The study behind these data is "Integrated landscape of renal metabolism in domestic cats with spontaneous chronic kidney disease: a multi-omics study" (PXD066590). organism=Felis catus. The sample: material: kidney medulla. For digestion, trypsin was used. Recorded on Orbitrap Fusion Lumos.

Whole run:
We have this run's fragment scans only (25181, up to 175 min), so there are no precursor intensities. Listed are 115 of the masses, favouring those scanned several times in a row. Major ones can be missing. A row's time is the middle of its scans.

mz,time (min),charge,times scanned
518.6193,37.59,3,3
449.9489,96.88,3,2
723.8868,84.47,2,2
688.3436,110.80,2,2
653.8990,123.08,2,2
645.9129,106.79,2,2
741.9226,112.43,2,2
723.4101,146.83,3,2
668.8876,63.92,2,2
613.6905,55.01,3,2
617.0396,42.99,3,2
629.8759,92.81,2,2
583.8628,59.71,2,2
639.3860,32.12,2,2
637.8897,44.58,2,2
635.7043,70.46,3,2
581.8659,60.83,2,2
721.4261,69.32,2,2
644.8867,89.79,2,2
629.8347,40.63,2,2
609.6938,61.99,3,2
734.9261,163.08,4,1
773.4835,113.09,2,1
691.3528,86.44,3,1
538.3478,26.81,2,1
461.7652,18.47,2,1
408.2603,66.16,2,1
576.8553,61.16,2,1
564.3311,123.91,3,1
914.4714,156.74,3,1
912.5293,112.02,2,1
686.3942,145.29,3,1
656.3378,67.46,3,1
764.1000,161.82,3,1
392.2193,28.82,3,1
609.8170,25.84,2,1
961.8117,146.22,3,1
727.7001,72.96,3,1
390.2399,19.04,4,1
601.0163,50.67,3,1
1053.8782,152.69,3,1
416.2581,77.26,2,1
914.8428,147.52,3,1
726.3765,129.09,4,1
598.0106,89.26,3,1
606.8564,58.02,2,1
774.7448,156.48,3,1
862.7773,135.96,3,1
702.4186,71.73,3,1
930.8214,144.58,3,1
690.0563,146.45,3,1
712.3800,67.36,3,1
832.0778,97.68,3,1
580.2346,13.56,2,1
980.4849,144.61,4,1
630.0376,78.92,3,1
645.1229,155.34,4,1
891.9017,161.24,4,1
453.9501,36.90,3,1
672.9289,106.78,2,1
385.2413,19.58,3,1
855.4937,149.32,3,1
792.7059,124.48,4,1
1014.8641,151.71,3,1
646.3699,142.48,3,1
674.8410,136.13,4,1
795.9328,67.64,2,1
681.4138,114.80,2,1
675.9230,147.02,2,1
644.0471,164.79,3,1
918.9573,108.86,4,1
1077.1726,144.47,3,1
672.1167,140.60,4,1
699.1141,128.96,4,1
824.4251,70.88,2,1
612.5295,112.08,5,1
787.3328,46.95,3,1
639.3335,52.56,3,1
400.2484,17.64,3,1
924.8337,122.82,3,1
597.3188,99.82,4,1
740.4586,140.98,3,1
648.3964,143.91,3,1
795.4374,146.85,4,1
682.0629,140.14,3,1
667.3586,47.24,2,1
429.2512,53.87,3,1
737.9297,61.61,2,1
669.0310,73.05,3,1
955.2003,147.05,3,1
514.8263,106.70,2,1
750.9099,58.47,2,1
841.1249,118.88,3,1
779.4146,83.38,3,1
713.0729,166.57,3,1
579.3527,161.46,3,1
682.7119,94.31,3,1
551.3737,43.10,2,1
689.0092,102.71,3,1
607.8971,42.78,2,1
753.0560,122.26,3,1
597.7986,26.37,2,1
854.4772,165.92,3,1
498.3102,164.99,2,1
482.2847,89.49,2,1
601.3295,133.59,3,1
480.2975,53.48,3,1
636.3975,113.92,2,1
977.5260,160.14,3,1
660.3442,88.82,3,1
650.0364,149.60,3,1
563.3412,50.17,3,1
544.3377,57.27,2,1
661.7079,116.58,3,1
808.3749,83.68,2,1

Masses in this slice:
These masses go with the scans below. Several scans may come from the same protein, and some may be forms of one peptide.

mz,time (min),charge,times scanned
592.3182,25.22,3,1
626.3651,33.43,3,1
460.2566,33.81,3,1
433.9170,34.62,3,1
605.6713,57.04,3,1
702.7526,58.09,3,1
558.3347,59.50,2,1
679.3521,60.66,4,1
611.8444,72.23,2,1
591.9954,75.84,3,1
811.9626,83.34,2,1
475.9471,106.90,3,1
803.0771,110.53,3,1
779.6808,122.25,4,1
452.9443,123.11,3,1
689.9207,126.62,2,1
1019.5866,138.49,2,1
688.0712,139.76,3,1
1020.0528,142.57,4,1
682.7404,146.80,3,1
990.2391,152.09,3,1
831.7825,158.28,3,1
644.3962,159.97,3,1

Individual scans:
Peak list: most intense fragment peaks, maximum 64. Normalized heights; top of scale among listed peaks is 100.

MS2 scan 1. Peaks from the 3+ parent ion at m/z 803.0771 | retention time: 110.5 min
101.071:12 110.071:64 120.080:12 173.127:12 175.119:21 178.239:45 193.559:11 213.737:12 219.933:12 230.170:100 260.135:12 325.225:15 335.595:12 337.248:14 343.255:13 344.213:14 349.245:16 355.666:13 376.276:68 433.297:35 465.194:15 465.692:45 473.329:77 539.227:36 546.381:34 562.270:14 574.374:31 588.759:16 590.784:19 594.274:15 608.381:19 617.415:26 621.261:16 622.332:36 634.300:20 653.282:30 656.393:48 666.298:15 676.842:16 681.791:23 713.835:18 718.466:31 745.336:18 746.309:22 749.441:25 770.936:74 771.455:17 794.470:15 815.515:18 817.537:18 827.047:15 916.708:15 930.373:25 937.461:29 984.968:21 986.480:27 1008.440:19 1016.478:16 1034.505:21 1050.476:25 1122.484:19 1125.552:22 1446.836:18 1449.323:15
Proposed peptide: [+229.1629]-C[+57.0215]HGC[+57.0215]GEFVEGEVVTALGK[+229.1629]
Confidence: 0.99
Other candidates: none found
Ion assignments: y1 +K[+229.1629] = 376.276; y2 +G = 433.297; y3 +L = 546.381; y4 +A = 617.415; y5 +T = 718.466; y6 +V = 817.537; b6 = 930.373; b6++ = 465.692; b7++ +F = 539.227; b8++ +V = 588.759; b9++ +E = 653.282; b10++ +G = 681.791; b11++ +E = 746.309; b17++ = 1016.478; immonium H = 110.071; immonium F = 120.080; whole tag = 230.170

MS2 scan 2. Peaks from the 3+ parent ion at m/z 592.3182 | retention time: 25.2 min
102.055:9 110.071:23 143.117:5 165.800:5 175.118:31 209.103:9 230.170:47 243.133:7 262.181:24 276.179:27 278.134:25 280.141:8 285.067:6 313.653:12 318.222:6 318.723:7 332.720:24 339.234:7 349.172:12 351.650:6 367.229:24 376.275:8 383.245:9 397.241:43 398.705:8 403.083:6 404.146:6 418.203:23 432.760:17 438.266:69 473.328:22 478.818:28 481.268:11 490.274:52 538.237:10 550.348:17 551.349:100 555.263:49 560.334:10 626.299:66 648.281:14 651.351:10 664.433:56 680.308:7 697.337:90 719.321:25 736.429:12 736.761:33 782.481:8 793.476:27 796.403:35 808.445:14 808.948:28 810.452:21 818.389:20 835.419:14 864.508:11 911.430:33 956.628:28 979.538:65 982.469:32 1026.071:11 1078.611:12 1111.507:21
Proposed peptide: [+229.1629]-HALLEADVAAHQDR
Confidence: 0.99
Other candidates: none found
Ion assignments: y1 +R = 175.118; y3 +QD = 418.203; y4 +H = 555.263; y4++ = 278.134; y5 +A = 626.299; y5++ = 313.653; y6 +A = 697.337; y6++ = 349.172; y7 +V = 796.403; y7++ = 398.705; y8 +D = 911.430; y9 +A = 982.469; y10 +E = 1111.507; b1 +[+229.1629]-H = 367.229; b2 +A = 438.266; b3 +L = 551.349; b3++ = 276.179; b4 +L = 664.433; b4++ = 332.720; b5 +E = 793.476; b5++ = 397.241; b6 +A = 864.508; b6++ = 432.760; b7 +D = 979.538; b7++ = 490.274; b8 +V = 1078.611; y4-NH3 = 538.237; y6-NH3 = 680.308; b7-H2O++ = 481.268; a1 = 339.234; int. AH = 209.103; int. LE = 243.133; int. AAH = 280.141; immonium E = 102.055; immonium H = 110.071; whole tag = 230.170

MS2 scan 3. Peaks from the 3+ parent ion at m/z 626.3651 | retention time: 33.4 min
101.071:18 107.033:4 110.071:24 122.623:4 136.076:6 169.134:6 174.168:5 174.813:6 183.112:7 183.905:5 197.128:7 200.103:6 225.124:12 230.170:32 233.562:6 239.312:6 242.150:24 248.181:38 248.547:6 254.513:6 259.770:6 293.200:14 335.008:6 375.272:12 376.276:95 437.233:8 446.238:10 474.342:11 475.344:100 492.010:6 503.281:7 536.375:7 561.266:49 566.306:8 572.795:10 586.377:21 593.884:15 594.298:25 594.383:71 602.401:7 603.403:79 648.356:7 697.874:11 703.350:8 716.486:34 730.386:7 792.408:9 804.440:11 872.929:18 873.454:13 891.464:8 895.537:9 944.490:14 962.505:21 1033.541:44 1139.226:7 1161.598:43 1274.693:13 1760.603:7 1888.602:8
Proposed peptide: LQQSHPLSAAQIQVK[+229.1629]
Confidence: 0.99
Other candidates: none found
Ion assignments: y1 +K[+229.1629] = 376.276; y2 +V = 475.344; y3 +Q = 603.403; y4 +I = 716.486; b2 +LQ = 242.150; b5 +QSH = 594.298; b7 +PL = 804.440; b8 +S = 891.464; b8++ = 446.238; b9 +A = 962.505; b10 +A = 1033.541; b11 +Q = 1161.598; b12 +I = 1274.693; y3-NH3 = 586.377; b2-NH3 = 225.124; b8-H2O = 873.454; b8-H2O++ = 437.233; b9-H2O = 944.490; b11-NH3++ = 572.795; a5 = 566.306; int. AQ = 200.103; immonium Q = 101.071; immonium H = 110.071; whole tag = 230.170

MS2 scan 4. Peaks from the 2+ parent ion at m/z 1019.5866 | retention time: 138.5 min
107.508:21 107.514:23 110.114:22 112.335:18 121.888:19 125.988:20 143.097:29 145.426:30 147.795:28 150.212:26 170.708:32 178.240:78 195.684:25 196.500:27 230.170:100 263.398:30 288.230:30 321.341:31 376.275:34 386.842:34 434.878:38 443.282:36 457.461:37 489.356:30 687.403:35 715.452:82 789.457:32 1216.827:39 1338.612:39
Proposed peptide: [+229.1629]-VNMITASYITPELK[+229.1629]
Confidence: 0.90
Other candidates: none found
Ion assignments: y1 +K[+229.1629] = 376.275; y2 +L = 489.356; y4 +PE = 715.452; b2 +[+229.1629]-VN = 443.282; b4 +MI = 687.403; whole tag = 230.170

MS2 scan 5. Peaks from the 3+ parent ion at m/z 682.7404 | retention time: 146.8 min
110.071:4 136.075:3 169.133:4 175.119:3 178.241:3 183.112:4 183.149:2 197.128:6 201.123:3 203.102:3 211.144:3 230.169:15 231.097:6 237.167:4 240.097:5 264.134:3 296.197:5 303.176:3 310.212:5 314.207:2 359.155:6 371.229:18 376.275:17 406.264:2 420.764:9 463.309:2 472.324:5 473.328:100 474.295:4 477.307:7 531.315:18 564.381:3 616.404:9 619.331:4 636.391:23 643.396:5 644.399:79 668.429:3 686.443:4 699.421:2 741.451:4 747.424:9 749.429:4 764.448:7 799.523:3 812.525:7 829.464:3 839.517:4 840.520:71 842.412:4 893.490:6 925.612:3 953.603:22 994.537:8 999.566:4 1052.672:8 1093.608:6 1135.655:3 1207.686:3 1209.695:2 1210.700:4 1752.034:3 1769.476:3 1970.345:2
Proposed peptide: [+229.1629]-MLGIPVIVTEQYPK[+229.1629]
Confidence: 0.99
Other candidates: none found
Ion assignments: y1 +K[+229.1629] = 376.275; y2 +P = 473.328; y2++ = 237.167; y3 +Y = 636.391; y4 +Q = 764.448; y5 +E = 893.490; y6 +T = 994.537; y7 +V = 1093.608; b2 +[+229.1629]-ML = 474.295; b3 +G = 531.315; b4 +I = 644.399; b5 +P = 741.451; b6 +V = 840.520; b7 +I = 953.603; b8 +V = 1052.672; y4-NH3 = 747.424; a4 = 616.404; a6 = 812.525; a7 = 925.612; int. PV-CO = 169.133; int. VT-H2O = 183.112; int. IP-CO = 183.149; int. PV = 197.128; int. VT = 201.123; int. TE-CO = 203.102; int. IP = 211.144; int. TE = 231.097; int. IVT-H2O = 296.197; int. IPV = 310.212; int. IVT = 314.207; int. TEQ = 359.155; immonium Y = 136.075; whole tag = 230.169

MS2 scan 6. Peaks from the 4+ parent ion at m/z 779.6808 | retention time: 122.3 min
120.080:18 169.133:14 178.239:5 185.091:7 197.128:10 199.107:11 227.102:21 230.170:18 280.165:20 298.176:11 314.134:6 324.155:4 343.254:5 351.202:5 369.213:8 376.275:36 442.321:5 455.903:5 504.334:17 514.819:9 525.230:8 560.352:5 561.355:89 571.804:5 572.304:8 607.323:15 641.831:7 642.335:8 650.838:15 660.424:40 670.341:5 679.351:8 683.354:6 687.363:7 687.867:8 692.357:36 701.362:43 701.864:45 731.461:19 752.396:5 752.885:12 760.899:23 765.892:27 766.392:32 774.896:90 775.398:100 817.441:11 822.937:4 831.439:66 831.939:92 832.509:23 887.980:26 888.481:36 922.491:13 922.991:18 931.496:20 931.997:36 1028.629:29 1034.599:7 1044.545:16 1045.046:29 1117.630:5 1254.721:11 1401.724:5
Proposed peptide: [+229.1629]-SLRDEGPSAASTFIISPEPVTAVGQK[+229.1629]
Confidence: 0.99
Other candidates: none found
Ion assignments: y1 +K[+229.1629] = 376.275; y2 +Q = 504.334; y3 +G = 561.355; y4 +V = 660.424; y5 +A = 731.461; y6 +T = 832.509; y8 +PV = 1028.629; y8++ = 514.819; y10 +PE = 1254.721; b9++ = 571.804; b10++ +A = 607.323; b11++ +S = 650.838; b12 +T = 1401.724; b12++ = 701.362; b13++ +F = 774.896; b14++ +I = 831.439; b15++ +I = 887.980; b16++ +S = 931.496; b18++ +PE = 1044.545; b11-H2O++ = 641.831; b12-H2O++ = 692.357; b13-H2O++ = 765.892; b16-H2O++ = 922.491; b16-NH3++ = 922.991; int. PV-CO = 169.133; int. PS = 185.091; int. PV = 197.128; int. PE-CO = 199.107; int. PE = 227.102; int. ISP-H2O = 280.165; int. ISP = 298.176; int. SPE = 314.134; int. PEP = 324.155; int. PVTA = 369.213; immonium F = 120.080; whole tag = 230.170; b11-H2O++ isotope = 642.335; b12++ isotope = 701.864; b13-H2O++ isotope = 766.392; b13++ isotope = 775.398; b14++ isotope = 831.939; b15++ isotope = 888.481; b16++ isotope = 931.997; b18++ isotope = 1045.046

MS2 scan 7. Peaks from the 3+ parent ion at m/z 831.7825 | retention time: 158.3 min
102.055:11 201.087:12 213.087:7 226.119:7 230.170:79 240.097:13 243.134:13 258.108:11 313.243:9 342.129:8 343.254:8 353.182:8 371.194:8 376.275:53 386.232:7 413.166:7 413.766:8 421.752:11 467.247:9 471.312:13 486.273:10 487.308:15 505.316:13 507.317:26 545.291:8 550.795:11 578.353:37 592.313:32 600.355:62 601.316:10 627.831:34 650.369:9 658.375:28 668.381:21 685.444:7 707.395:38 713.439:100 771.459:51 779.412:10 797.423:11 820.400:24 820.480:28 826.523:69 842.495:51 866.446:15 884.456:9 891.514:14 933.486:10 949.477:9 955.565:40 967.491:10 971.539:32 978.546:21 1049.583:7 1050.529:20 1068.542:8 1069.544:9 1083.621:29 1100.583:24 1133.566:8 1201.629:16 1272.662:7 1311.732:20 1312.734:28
Proposed peptide: [+229.1629]-EWLLAEETAATASAIEAMK[+229.1629]
Confidence: 0.99
Other candidates: none found
Ion assignments: y1 +K[+229.1629] = 376.275; y2 +M = 507.317; y3 +A = 578.353; y4 +E = 707.395; y5 +I = 820.480; y6 +A = 891.514; y7 +S = 978.546; y8 +A = 1049.583; b2 +[+229.1629]-EW = 545.291; b3 +L = 658.375; b4 +L = 771.459; b5 +A = 842.495; b6 +E = 971.539; b7 +E = 1100.583; b8 +T = 1201.629; b9 +A = 1272.662; immonium E = 102.055; whole tag = 230.170

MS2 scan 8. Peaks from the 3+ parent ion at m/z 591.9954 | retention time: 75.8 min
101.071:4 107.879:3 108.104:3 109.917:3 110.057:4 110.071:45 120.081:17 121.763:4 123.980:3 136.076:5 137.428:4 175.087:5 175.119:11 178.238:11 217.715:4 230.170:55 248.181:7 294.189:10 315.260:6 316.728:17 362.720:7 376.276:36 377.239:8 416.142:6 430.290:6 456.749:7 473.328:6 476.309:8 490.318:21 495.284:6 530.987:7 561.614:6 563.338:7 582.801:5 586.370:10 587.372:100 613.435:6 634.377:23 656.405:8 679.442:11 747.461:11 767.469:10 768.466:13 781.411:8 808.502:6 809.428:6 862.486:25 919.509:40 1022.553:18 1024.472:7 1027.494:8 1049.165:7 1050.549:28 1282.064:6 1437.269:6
Proposed peptide: [+229.1629]-FVSAIDGMHPNK[+229.1629]
Confidence: 0.99
Other candidates: none found
Ion assignments: y1 +K[+229.1629] = 376.276; y2 +N = 490.318; y3 +P = 587.372; y3++ = 294.189; y4++ +H = 362.720; y6++ +GM = 456.749; b1 +[+229.1629]-F = 377.239; b2 +V = 476.309; b3 +S = 563.338; b4 +A = 634.377; b5 +I = 747.461; b6 +D = 862.486; b7 +G = 919.509; b8 +M = 1050.549; a8 = 1022.553; immonium H = 110.071; immonium F = 120.081; whole tag = 230.170

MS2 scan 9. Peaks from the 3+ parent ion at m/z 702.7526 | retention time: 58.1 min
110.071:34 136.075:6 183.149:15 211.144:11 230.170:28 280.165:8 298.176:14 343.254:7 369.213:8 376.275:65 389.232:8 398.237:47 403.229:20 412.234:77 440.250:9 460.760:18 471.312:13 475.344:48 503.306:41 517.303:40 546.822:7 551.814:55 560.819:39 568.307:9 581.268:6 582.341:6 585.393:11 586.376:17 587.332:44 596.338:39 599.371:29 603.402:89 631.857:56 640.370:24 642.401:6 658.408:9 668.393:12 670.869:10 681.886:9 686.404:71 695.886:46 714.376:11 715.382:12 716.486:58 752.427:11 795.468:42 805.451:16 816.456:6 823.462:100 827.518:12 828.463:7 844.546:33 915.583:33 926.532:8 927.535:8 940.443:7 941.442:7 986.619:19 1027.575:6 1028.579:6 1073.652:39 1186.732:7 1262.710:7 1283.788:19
Against scan 3, this peptide measures about 229.16 Da heavier. Shared peaks include scan 3's y1, y2, y3 and y4. Shifted by that mass, divided by the ion's charge: scan 3's b2 to 471.312, b5 to 823.462, b8++ to 560.819, b10 to 1262.710.
Proposed peptide: [+229.1629]-LQQSHPLSAAQIQVK[+229.1629]
Confidence: 0.99
Other candidates: none found
Ion assignments: y1 +K[+229.1629] = 376.275; y2 +V = 475.344; y3 +Q = 603.402; y4 +I = 716.486; y5 +Q = 844.546; y6 +A = 915.583; y7 +A = 986.619; y8 +S = 1073.652; y9 +L = 1186.732; y10 +P = 1283.788; y10++ = 642.401; b1 +[+229.1629]-L = 343.254; b2 +Q = 471.312; b3 +Q = 599.371; b4 +S = 686.404; b5 +H = 823.462; b5++ = 412.234; b6++ +P = 460.760; b7++ +L = 517.303; b8++ +S = 560.819; b9++ +A = 596.338; b10 +A = 1262.710; b10++ = 631.857; b11++ +Q = 695.886; b12++ +I = 752.427; b13++ +Q = 816.456; y3-H2O = 585.393; y3-NH3 = 586.376; y5-NH3 = 827.518; b3-NH3 = 582.341; b4-H2O = 668.393; b5-H2O = 805.451; b5-H2O++ = 403.229; b8-H2O++ = 551.814; b9-H2O++ = 587.332; a4 = 658.408; a5 = 795.468; int. PL-CO = 183.149; int. PL = 211.144; int. PLS-H2O = 280.165; int. PLS = 298.176; int. PLSA = 369.213; int. PLSAA = 440.250; int. PLSAAQ = 568.307; immonium H = 110.071; whole tag = 230.170
Probable second peptide in the scan: [+229.1629]-TC[+57.0215]AYTNHTVLPEALER/3 at m/z 702.03, with y6 = 714.376; y8 = 926.532; b6 = 940.443; y9 = 1027.575

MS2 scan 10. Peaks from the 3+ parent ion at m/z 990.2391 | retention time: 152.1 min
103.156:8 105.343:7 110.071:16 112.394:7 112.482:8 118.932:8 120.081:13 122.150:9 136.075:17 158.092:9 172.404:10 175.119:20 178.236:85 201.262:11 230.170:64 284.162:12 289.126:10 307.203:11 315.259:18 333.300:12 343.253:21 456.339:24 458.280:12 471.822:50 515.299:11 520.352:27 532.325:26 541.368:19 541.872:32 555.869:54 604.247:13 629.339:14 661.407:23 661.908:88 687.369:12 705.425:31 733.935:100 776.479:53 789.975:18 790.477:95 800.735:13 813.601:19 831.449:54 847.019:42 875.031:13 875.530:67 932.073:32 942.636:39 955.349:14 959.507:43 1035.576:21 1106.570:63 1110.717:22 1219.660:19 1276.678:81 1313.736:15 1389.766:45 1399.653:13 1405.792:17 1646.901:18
Proposed peptide: [+229.1629]-IIK[+229.1629]EPAPDSGLLGLFQGQNPLFR
Confidence: 0.99
Other candidates: none found
Ion assignments: y1 +R = 175.119; y4 +PLF = 532.325; y7 +GQN = 831.449; y8 +Q = 959.507; y9 +F = 1106.570; y10 +L = 1219.660; y11 +G = 1276.678; y12 +L = 1389.766; y15 +SGL = 1646.901; y22++ = 1313.736; b1 +[+229.1629]-I = 343.253; b2 +I = 456.339; b3 +K[+229.1629] = 813.601; b4 +E = 942.636; b4++ = 471.822; b5++ +P = 520.352; b6++ +A = 555.869; b8++ +PD = 661.908; b9++ +S = 705.425; b10++ +G = 733.935; b11++ +L = 790.477; b12++ +L = 847.019; b13++ +G = 875.530; b14++ +L = 932.073; y1-NH3 = 158.092; y4-NH3 = 515.299; y5-NH3 = 629.339; a1 = 315.259; immonium F = 120.081; whole tag = 230.170

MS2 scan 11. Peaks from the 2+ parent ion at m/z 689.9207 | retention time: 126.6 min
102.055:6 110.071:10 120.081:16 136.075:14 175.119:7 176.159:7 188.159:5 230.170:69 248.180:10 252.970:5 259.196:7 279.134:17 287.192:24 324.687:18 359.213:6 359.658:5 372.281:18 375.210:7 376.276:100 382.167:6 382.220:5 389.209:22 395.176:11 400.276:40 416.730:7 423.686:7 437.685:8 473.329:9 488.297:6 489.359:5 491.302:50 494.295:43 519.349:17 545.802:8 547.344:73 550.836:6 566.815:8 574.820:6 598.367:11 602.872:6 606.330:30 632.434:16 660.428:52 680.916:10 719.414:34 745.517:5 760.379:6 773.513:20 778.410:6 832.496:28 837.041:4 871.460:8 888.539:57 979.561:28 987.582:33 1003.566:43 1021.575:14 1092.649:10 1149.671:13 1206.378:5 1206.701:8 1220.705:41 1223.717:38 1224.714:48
Proposed peptide: [+229.1629]-GLFIIDDK[+229.1629]
Confidence: 0.99
Other candidates: none found
Ion assignments: y1 +K[+229.1629] = 376.276; y2 +D = 491.302; y3 +D = 606.330; y4 +I = 719.414; y5 +I = 832.496; y6 +F = 979.561; y7 +L = 1092.649; b1 +[+229.1629]-G = 287.192; b2 +L = 400.276; b3 +F = 547.344; b4 +I = 660.428; b5 +I = 773.513; b6 +D = 888.539; b7 +D = 1003.566; a1 = 259.196; a2 = 372.281; a3 = 519.349; a4 = 632.434; a5 = 745.517; precursor-H2O++ = 680.916; immonium F = 120.081; whole tag = 230.170

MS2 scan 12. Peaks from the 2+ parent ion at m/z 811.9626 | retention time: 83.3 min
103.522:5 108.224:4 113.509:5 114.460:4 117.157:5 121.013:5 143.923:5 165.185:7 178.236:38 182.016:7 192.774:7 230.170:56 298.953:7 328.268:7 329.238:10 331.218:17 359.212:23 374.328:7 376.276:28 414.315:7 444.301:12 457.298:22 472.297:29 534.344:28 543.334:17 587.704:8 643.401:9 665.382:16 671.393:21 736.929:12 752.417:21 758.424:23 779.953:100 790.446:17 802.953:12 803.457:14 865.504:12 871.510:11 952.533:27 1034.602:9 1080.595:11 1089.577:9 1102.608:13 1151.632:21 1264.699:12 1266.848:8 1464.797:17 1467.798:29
Proposed peptide: [+229.1629]-ELAQSLSMGTK[+229.1629]
Confidence: 0.99
Other candidates: none found
Ion assignments: y1 +K[+229.1629] = 376.276; y3 +GT = 534.344; y4 +M = 665.382; y5 +S = 752.417; y6 +L = 865.504; y7 +S = 952.533; y8 +Q = 1080.595; y9 +A = 1151.632; b1 +[+229.1629]-E = 359.212; b2 +L = 472.297; b3 +A = 543.334; b4 +Q = 671.393; b5 +S = 758.424; b6 +L = 871.510; b8 +SM = 1089.577; a1 = 331.218; a2 = 444.301; a4 = 643.401; precursor-H2O++ = 802.953; precursor-NH3++ = 803.457; whole tag = 230.170

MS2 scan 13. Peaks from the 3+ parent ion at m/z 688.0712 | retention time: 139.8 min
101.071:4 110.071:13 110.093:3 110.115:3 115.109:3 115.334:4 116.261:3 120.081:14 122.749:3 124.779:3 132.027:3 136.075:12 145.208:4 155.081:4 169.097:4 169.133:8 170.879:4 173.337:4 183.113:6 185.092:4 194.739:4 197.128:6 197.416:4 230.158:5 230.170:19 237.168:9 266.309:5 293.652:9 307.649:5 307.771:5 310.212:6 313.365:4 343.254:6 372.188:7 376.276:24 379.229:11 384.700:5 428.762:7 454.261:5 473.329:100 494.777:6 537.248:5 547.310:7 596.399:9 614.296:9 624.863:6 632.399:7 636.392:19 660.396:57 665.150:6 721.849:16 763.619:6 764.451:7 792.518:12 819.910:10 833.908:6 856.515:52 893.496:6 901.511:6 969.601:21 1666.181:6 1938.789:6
Against scan 5, this peptide measures about 15.99 Da heavier. Shared peaks include that scan's y1, y2, y2++, y3, y4 and y5. Moved by the same mass: that scan's b3 to 547.310, b4 to 660.396, b6 to 856.515, b7 to 969.601.
Proposed peptide: [+229.1629]-M[+15.9949]LGIPVIVTEQYPK[+229.1629]
Confidence: 0.98
Other candidates: none found
Ion assignments: y1 +K[+229.1629] = 376.276; y2 +P = 473.329; y2++ = 237.168; y3 +Y = 636.392; y4 +Q = 764.451; y5 +E = 893.496; b3 +[+229.1629]-M[+15.9949]LG = 547.310; b4 +I = 660.396; b6 +PV = 856.515; b7 +I = 969.601; b4-CH4SO = 596.399; b6-CH4SO = 792.518; a4 = 632.399; int. PV-CO = 169.133; int. PV = 197.128; int. IPV = 310.212; immonium Q = 101.071; immonium Y = 136.075; whole tag = 230.170

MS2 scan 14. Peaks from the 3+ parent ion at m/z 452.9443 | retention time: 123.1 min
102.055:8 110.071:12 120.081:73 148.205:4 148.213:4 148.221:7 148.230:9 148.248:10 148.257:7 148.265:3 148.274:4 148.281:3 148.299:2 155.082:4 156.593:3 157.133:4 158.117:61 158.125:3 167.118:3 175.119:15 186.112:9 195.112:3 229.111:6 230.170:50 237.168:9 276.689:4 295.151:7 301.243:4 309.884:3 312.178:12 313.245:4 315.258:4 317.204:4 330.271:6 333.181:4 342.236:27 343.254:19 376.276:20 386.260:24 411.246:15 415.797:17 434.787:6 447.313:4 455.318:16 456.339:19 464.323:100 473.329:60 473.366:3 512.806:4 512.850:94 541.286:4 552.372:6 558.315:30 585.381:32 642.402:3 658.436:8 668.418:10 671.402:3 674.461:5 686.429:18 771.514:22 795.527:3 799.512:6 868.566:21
Proposed peptide: [+229.1629]-LLETLFVHR
Confidence: 0.99
Other candidates: none found
Ion assignments: y1 +R = 175.119; y2 +H = 312.178; y2++ = 156.593; y3 +V = 411.246; y4 +F = 558.315; y5 +L = 671.402; b1 +[+229.1629]-L = 343.254; b2 +L = 456.339; b3 +E = 585.381; b4 +T = 686.429; b5 +L = 799.512; y2-NH3 = 295.151; y4-NH3 = 541.286; b4-H2O = 668.418; a1 = 315.258; a4 = 658.436; a5 = 771.514; immonium E = 102.055; immonium H = 110.071; immonium F = 120.081; whole tag = 230.170

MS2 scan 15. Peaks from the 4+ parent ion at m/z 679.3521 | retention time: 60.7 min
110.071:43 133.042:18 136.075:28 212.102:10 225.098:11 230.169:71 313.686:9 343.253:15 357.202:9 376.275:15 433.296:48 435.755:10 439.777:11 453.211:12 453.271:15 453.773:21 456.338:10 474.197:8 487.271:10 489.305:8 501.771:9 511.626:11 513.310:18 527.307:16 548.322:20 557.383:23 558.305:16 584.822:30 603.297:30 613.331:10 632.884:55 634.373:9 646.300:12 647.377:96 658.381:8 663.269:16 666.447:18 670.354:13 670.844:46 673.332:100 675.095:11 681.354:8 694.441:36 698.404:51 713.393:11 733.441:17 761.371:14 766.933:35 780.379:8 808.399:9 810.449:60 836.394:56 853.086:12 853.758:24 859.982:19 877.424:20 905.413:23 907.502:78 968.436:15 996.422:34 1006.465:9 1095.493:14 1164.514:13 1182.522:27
Proposed peptide: [+229.1629]-EQADYC[+57.0215]VSHMK[+229.1629]PYVDGK[+229.1629]
Confidence: 0.99
Other candidates: none found
Ion assignments: y1 +K[+229.1629] = 376.275; y2 +G = 433.296; y3 +D = 548.322; y5 +YV = 810.449; y6 +P = 907.502; y7++ +K[+229.1629] = 632.884; y8++ +M = 698.404; y9++ +H = 766.933; y9+++ = 511.626; y11++ +VS = 859.982; y13+++ +YC[+57.0215] = 681.354; b2 +[+229.1629]-EQ = 487.271; b3 +A = 558.305; b4 +D = 673.332; b5 +Y = 836.394; b6 +C[+57.0215] = 996.422; b7 +V = 1095.493; b8 +S = 1182.522; b11+++ +HMK[+229.1629] = 603.297; b15+++ = 761.371; b16+++ +G = 780.379; b8-H2O = 1164.514; a5 = 808.399; a6 = 968.436; precursor-NH3++++ = 675.095; int. SH = 225.098; int. MK[+229.1629] = 489.305; int. SHMK[+229.1629] = 713.393; immonium H = 110.071; immonium C(cam) = 133.042; immonium Y = 136.075; whole tag = 230.169

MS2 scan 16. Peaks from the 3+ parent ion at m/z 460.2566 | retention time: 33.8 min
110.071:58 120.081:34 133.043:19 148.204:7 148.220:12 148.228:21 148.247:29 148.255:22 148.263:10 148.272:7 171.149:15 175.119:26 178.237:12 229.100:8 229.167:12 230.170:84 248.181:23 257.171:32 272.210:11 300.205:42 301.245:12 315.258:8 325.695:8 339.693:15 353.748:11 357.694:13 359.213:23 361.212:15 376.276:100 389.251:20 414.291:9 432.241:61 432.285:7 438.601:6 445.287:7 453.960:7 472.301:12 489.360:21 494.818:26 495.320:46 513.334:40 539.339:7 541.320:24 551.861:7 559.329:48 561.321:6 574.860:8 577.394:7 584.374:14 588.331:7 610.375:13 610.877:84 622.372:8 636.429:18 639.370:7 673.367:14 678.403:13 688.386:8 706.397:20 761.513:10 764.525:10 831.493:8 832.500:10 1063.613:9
Proposed peptide: [+229.1629]-EISFC[+57.0215]HK[+229.1629]
Confidence: 0.99
Other candidates: none found
Ion assignments: y1 +K[+229.1629] = 376.276; y2 +H = 513.334; y2++ = 257.171; y3 +C[+57.0215] = 673.367; b1 +[+229.1629]-E = 359.213; b2 +I = 472.301; b3 +S = 559.329; b4 +F = 706.397; b3-H2O = 541.320; b4-H2O = 688.386; a4 = 678.403; immonium H = 110.071; immonium F = 120.081; immonium C(cam) = 133.043; whole tag = 230.170

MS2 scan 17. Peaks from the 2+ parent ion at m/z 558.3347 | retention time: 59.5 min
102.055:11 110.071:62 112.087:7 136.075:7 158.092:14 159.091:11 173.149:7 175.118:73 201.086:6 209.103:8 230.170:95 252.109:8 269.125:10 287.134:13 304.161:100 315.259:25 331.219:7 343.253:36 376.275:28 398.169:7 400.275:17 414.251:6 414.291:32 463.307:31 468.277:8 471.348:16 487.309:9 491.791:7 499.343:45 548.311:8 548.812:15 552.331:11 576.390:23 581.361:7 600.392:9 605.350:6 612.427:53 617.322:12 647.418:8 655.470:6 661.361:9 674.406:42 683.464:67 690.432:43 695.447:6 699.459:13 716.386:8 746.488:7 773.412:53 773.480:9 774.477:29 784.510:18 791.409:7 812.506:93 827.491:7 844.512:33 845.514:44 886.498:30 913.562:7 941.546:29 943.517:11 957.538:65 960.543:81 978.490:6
Proposed peptide: [+229.1629]-LGVLAEER
Confidence: 0.99
Other candidates: none found
Ion assignments: y1 +R = 175.118; y2 +E = 304.161; y5 +LAE = 617.322; y6 +V = 716.386; y7 +G = 773.412; b1 +[+229.1629]-L = 343.253; b2 +G = 400.275; b3 +V = 499.343; b4 +L = 612.427; b5 +A = 683.464; b6 +E = 812.506; b7 +E = 941.546; y1-NH3 = 158.092; y2-NH3 = 287.134; a1 = 315.259; a3 = 471.348; a5 = 655.470; a6 = 784.510; int. AE = 201.086; immonium E = 102.055; immonium R-NH3 = 112.087; whole tag = 230.170

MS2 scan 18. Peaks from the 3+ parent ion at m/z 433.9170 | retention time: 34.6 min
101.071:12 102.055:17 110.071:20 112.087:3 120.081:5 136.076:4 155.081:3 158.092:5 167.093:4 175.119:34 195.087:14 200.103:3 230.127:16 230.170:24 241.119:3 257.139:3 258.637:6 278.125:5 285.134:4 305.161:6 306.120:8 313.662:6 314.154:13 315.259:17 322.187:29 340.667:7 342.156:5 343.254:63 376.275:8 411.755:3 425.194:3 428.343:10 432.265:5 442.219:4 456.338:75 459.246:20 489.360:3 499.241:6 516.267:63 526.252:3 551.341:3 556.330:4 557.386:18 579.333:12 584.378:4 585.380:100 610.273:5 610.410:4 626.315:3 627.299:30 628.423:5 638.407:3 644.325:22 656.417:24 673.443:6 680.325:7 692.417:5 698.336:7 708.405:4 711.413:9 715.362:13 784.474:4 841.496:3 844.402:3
Proposed peptide: [+229.1629]-LLEAQGHFR
Confidence: 0.99
Other candidates: none found
Ion assignments: y1 +R = 175.119; y2 +F = 322.187; y3 +H = 459.246; y3++ = 230.127; y4 +G = 516.267; y4++ = 258.637; y5 +Q = 644.325; y6 +A = 715.362; y7 +E = 844.402; b1 +[+229.1629]-L = 343.254; b2 +L = 456.338; b3 +E = 585.380; b4 +A = 656.417; b5 +Q = 784.474; b6 +G = 841.496; y1-NH3 = 158.092; y2-NH3 = 305.161; y3-NH3 = 442.219; y4-NH3 = 499.241; y5-NH3 = 627.299; y5-NH3++ = 314.154; y6-NH3 = 698.336; b4-H2O = 638.407; a1 = 315.259; a2 = 428.343; a3 = 557.386; a4 = 628.423; int. GH-CO = 167.093; int. GH = 195.087; int. AQ = 200.103; int. HF-CO = 257.139; int. HF = 285.134; int. GHF = 342.156; immonium Q = 101.071; immonium E = 102.055; immonium H = 110.071; immonium R-NH3 = 112.087; immonium F = 120.081; whole tag = 230.170

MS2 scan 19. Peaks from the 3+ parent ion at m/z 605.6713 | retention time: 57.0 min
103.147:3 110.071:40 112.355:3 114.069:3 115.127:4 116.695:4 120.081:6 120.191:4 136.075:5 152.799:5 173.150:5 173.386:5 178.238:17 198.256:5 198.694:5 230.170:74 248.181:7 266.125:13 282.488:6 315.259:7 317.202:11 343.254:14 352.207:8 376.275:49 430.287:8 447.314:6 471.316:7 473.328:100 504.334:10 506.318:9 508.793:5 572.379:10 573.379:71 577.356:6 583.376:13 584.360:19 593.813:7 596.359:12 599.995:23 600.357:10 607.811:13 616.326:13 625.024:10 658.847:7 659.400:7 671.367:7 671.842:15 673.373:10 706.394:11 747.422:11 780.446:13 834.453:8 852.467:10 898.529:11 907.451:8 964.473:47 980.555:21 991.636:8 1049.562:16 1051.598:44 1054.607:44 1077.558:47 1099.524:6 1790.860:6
Proposed peptide: [+229.1629]-IQEFC[+57.0215]GLHQPK[+229.1629]
Confidence: 0.99
Other candidates: none found
Ion assignments: y1 +K[+229.1629] = 376.275; y2 +P = 473.328; b1 +[+229.1629]-I = 343.254; b2 +Q = 471.316; b3 +E = 600.357; b4 +F = 747.422; b5 +C[+57.0215] = 907.451; b6 +G = 964.473; b7 +L = 1077.558; b8++ +H = 607.811; b9++ +Q = 671.842; y3-H2O = 583.376; y3-NH3 = 584.360; a1 = 315.259; a7 = 1049.562; precursor-NH3+++ = 599.995; int. HQ = 266.125; immonium H = 110.071; immonium F = 120.081; whole tag = 230.170

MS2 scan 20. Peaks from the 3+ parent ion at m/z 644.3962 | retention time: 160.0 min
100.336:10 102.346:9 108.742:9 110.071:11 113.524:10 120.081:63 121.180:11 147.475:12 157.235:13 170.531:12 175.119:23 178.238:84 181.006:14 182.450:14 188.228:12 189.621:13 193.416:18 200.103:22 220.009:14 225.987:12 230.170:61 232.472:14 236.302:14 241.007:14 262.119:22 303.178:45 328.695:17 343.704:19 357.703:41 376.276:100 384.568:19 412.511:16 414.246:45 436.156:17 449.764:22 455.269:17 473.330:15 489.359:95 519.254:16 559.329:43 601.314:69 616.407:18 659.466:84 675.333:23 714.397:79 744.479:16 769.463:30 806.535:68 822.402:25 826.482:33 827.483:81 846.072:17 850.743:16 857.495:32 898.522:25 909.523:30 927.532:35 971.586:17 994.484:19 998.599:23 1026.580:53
Proposed peptide: [+229.1629]-EQNILAQVFGILK[+229.1629]
Confidence: 0.99
Other candidates: none found
Ion assignments: y1 +K[+229.1629] = 376.276; y2 +L = 489.359; y4 +GI = 659.466; y5 +F = 806.535; b3 +[+229.1629]-EQN = 601.314; b4 +I = 714.397; b5 +L = 827.483; b6 +A = 898.522; b7 +Q = 1026.580; immonium F = 120.081; whole tag = 230.170

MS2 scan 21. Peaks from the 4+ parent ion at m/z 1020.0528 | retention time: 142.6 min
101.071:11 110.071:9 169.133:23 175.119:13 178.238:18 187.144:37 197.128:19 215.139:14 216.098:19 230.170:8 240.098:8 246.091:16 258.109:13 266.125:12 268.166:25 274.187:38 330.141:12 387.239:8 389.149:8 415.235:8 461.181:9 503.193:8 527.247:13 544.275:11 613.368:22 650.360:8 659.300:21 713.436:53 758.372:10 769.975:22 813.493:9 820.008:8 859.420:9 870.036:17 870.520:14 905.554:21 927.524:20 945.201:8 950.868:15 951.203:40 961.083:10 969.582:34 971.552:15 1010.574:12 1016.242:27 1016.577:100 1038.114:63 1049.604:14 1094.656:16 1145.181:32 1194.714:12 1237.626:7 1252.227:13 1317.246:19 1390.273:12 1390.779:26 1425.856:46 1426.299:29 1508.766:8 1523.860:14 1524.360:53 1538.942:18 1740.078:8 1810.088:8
Proposed peptide: none found

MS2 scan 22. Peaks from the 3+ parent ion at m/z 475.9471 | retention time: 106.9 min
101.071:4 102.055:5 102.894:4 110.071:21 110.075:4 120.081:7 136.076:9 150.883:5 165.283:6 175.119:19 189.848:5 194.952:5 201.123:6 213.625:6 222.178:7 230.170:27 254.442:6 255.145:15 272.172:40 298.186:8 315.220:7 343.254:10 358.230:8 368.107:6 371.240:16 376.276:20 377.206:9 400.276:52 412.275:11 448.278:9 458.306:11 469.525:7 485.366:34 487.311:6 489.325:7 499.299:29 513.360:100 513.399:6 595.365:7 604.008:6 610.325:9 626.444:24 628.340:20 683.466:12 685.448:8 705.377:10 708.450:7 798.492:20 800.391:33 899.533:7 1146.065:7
Proposed peptide: [+229.1629]-LGLLGDEQVPR
Confidence: 0.99
Other candidates: none found
Ion assignments: y1 +R = 175.119; y2 +P = 272.172; y3 +V = 371.240; y4 +Q = 499.299; y5 +E = 628.340; y7 +GD = 800.391; b1 +[+229.1629]-L = 343.254; b2 +G = 400.276; b3 +L = 513.360; b4 +L = 626.444; b5 +G = 683.466; b6 +D = 798.492; y2-NH3 = 255.145; y5-H2O = 610.325; a3 = 485.366; immonium Q = 101.071; immonium E = 102.055; whole tag = 230.170

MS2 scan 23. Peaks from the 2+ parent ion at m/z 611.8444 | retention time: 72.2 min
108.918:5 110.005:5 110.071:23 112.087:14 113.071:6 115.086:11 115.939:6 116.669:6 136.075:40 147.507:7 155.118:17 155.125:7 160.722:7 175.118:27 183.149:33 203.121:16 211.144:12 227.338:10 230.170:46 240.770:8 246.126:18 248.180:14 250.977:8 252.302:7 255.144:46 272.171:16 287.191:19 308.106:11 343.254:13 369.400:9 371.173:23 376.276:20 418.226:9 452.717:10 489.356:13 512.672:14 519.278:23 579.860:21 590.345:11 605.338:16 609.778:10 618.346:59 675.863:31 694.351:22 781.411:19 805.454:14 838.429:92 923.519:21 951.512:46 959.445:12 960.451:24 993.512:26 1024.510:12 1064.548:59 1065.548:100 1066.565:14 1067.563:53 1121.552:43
Proposed peptide: [+229.1629]-GMTVYGLPR
Confidence: 0.99
Other candidates: none found
Ion assignments: y1 +R = 175.118; y2 +P = 272.171; y5 +YGL = 605.338; y7 +TV = 805.454; b1 +[+229.1629]-G = 287.191; b2 +M = 418.226; b3 +T = 519.278; b4 +V = 618.346; b5 +Y = 781.411; b6 +G = 838.429; b7 +L = 951.512; y2-NH3 = 255.144; a7 = 923.519; immonium R-NH3 = 112.087; immonium Y = 136.075; whole tag = 230.170

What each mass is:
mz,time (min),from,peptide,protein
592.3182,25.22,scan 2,[+229.1629]-HALLEADVAAHQDR,SPTAN1
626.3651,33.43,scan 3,LQQSHPLSAAQIQVK[+229.1629],SPTAN1
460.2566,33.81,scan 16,[+229.1629]-EISFC[+57.0215]HK[+229.1629],NUBP1
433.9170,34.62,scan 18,[+229.1629]-LLEAQGHFR,SPTAN1
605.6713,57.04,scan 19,[+229.1629]-IQEFC[+57.0215]GLHQPK[+229.1629],NUBP1
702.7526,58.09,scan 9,[+229.1629]-LQQSHPLSAAQIQVK[+229.1629],SPTAN1
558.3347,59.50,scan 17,[+229.1629]-LGVLAEER,SPTAN1
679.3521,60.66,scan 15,[+229.1629]-EQADYC[+57.0215]VSHMK[+229.1629]PYVDGK[+229.1629],SPTAN1
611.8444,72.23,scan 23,[+229.1629]-GMTVYGLPR,CNN1
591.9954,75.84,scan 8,[+229.1629]-FVSAIDGMHPNK[+229.1629],SCARB2
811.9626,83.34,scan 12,[+229.1629]-ELAQSLSMGTK[+229.1629],AASS
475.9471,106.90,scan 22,[+229.1629]-LGLLGDEQVPR,AASS
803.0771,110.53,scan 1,[+229.1629]-C[+57.0215]HGC[+57.0215]GEFVEGEVVTALGK[+229.1629],ABLIM1
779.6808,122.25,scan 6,[+229.1629]-SLRDEGPSAASTFIISPEPVTAVGQK[+229.1629],MAP4
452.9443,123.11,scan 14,[+229.1629]-LLETLFVHR,TECR
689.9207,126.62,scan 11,[+229.1629]-GLFIIDDK[+229.1629],PRDX4
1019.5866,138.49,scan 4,[+229.1629]-VNMITASYITPELK[+229.1629],AASS
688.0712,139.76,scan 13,[+229.1629]-M[+15.9949]LGIPVIVTEQYPK[+229.1629],ISOC1
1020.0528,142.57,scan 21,unassigned,-
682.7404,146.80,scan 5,[+229.1629]-MLGIPVIVTEQYPK[+229.1629],ISOC1
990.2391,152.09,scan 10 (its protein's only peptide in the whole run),[+229.1629]-IIK[+229.1629]EPAPDSGLLGLFQGQNPLFR,Isochorismatase domain containing 2 (A0ABI7ZZG6) (rests on one peptide)
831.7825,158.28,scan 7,[+229.1629]-EWLLAEETAATASAIEAMK[+229.1629],DEF6
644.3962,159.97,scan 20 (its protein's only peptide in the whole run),[+229.1629]-EQNILAQVFGILK[+229.1629],ITPR2 (rests on one peptide)

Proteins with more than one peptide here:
- Scans 2, 3, 9, 15, 17 and 18: 5 peptides of Spectrin alpha, non-erythrocytic 1 (SPTAN1, A0ABI8AFI9). These scans cover residues 321-335, 442-449, 720-733, 2084-2092 and 2462-2478 of its 2498 residues.
- Scans 4, 12 and 22: 3 peptides of Saccharopine dehydrogenase (NAD(+), L-glutamate-forming) (AASS, A0ABI7W0N0). These scans cover residues 543-553, 644-657 and 873-883 of its 999 residues.
- Scans 16 and 19: 2 peptides of Cytosolic Fe-S cluster assembly factor NUBP1 (NUBP1, A0ABI7WMB9). These scans cover residues 212-218 and 303-313 of its 320 residues.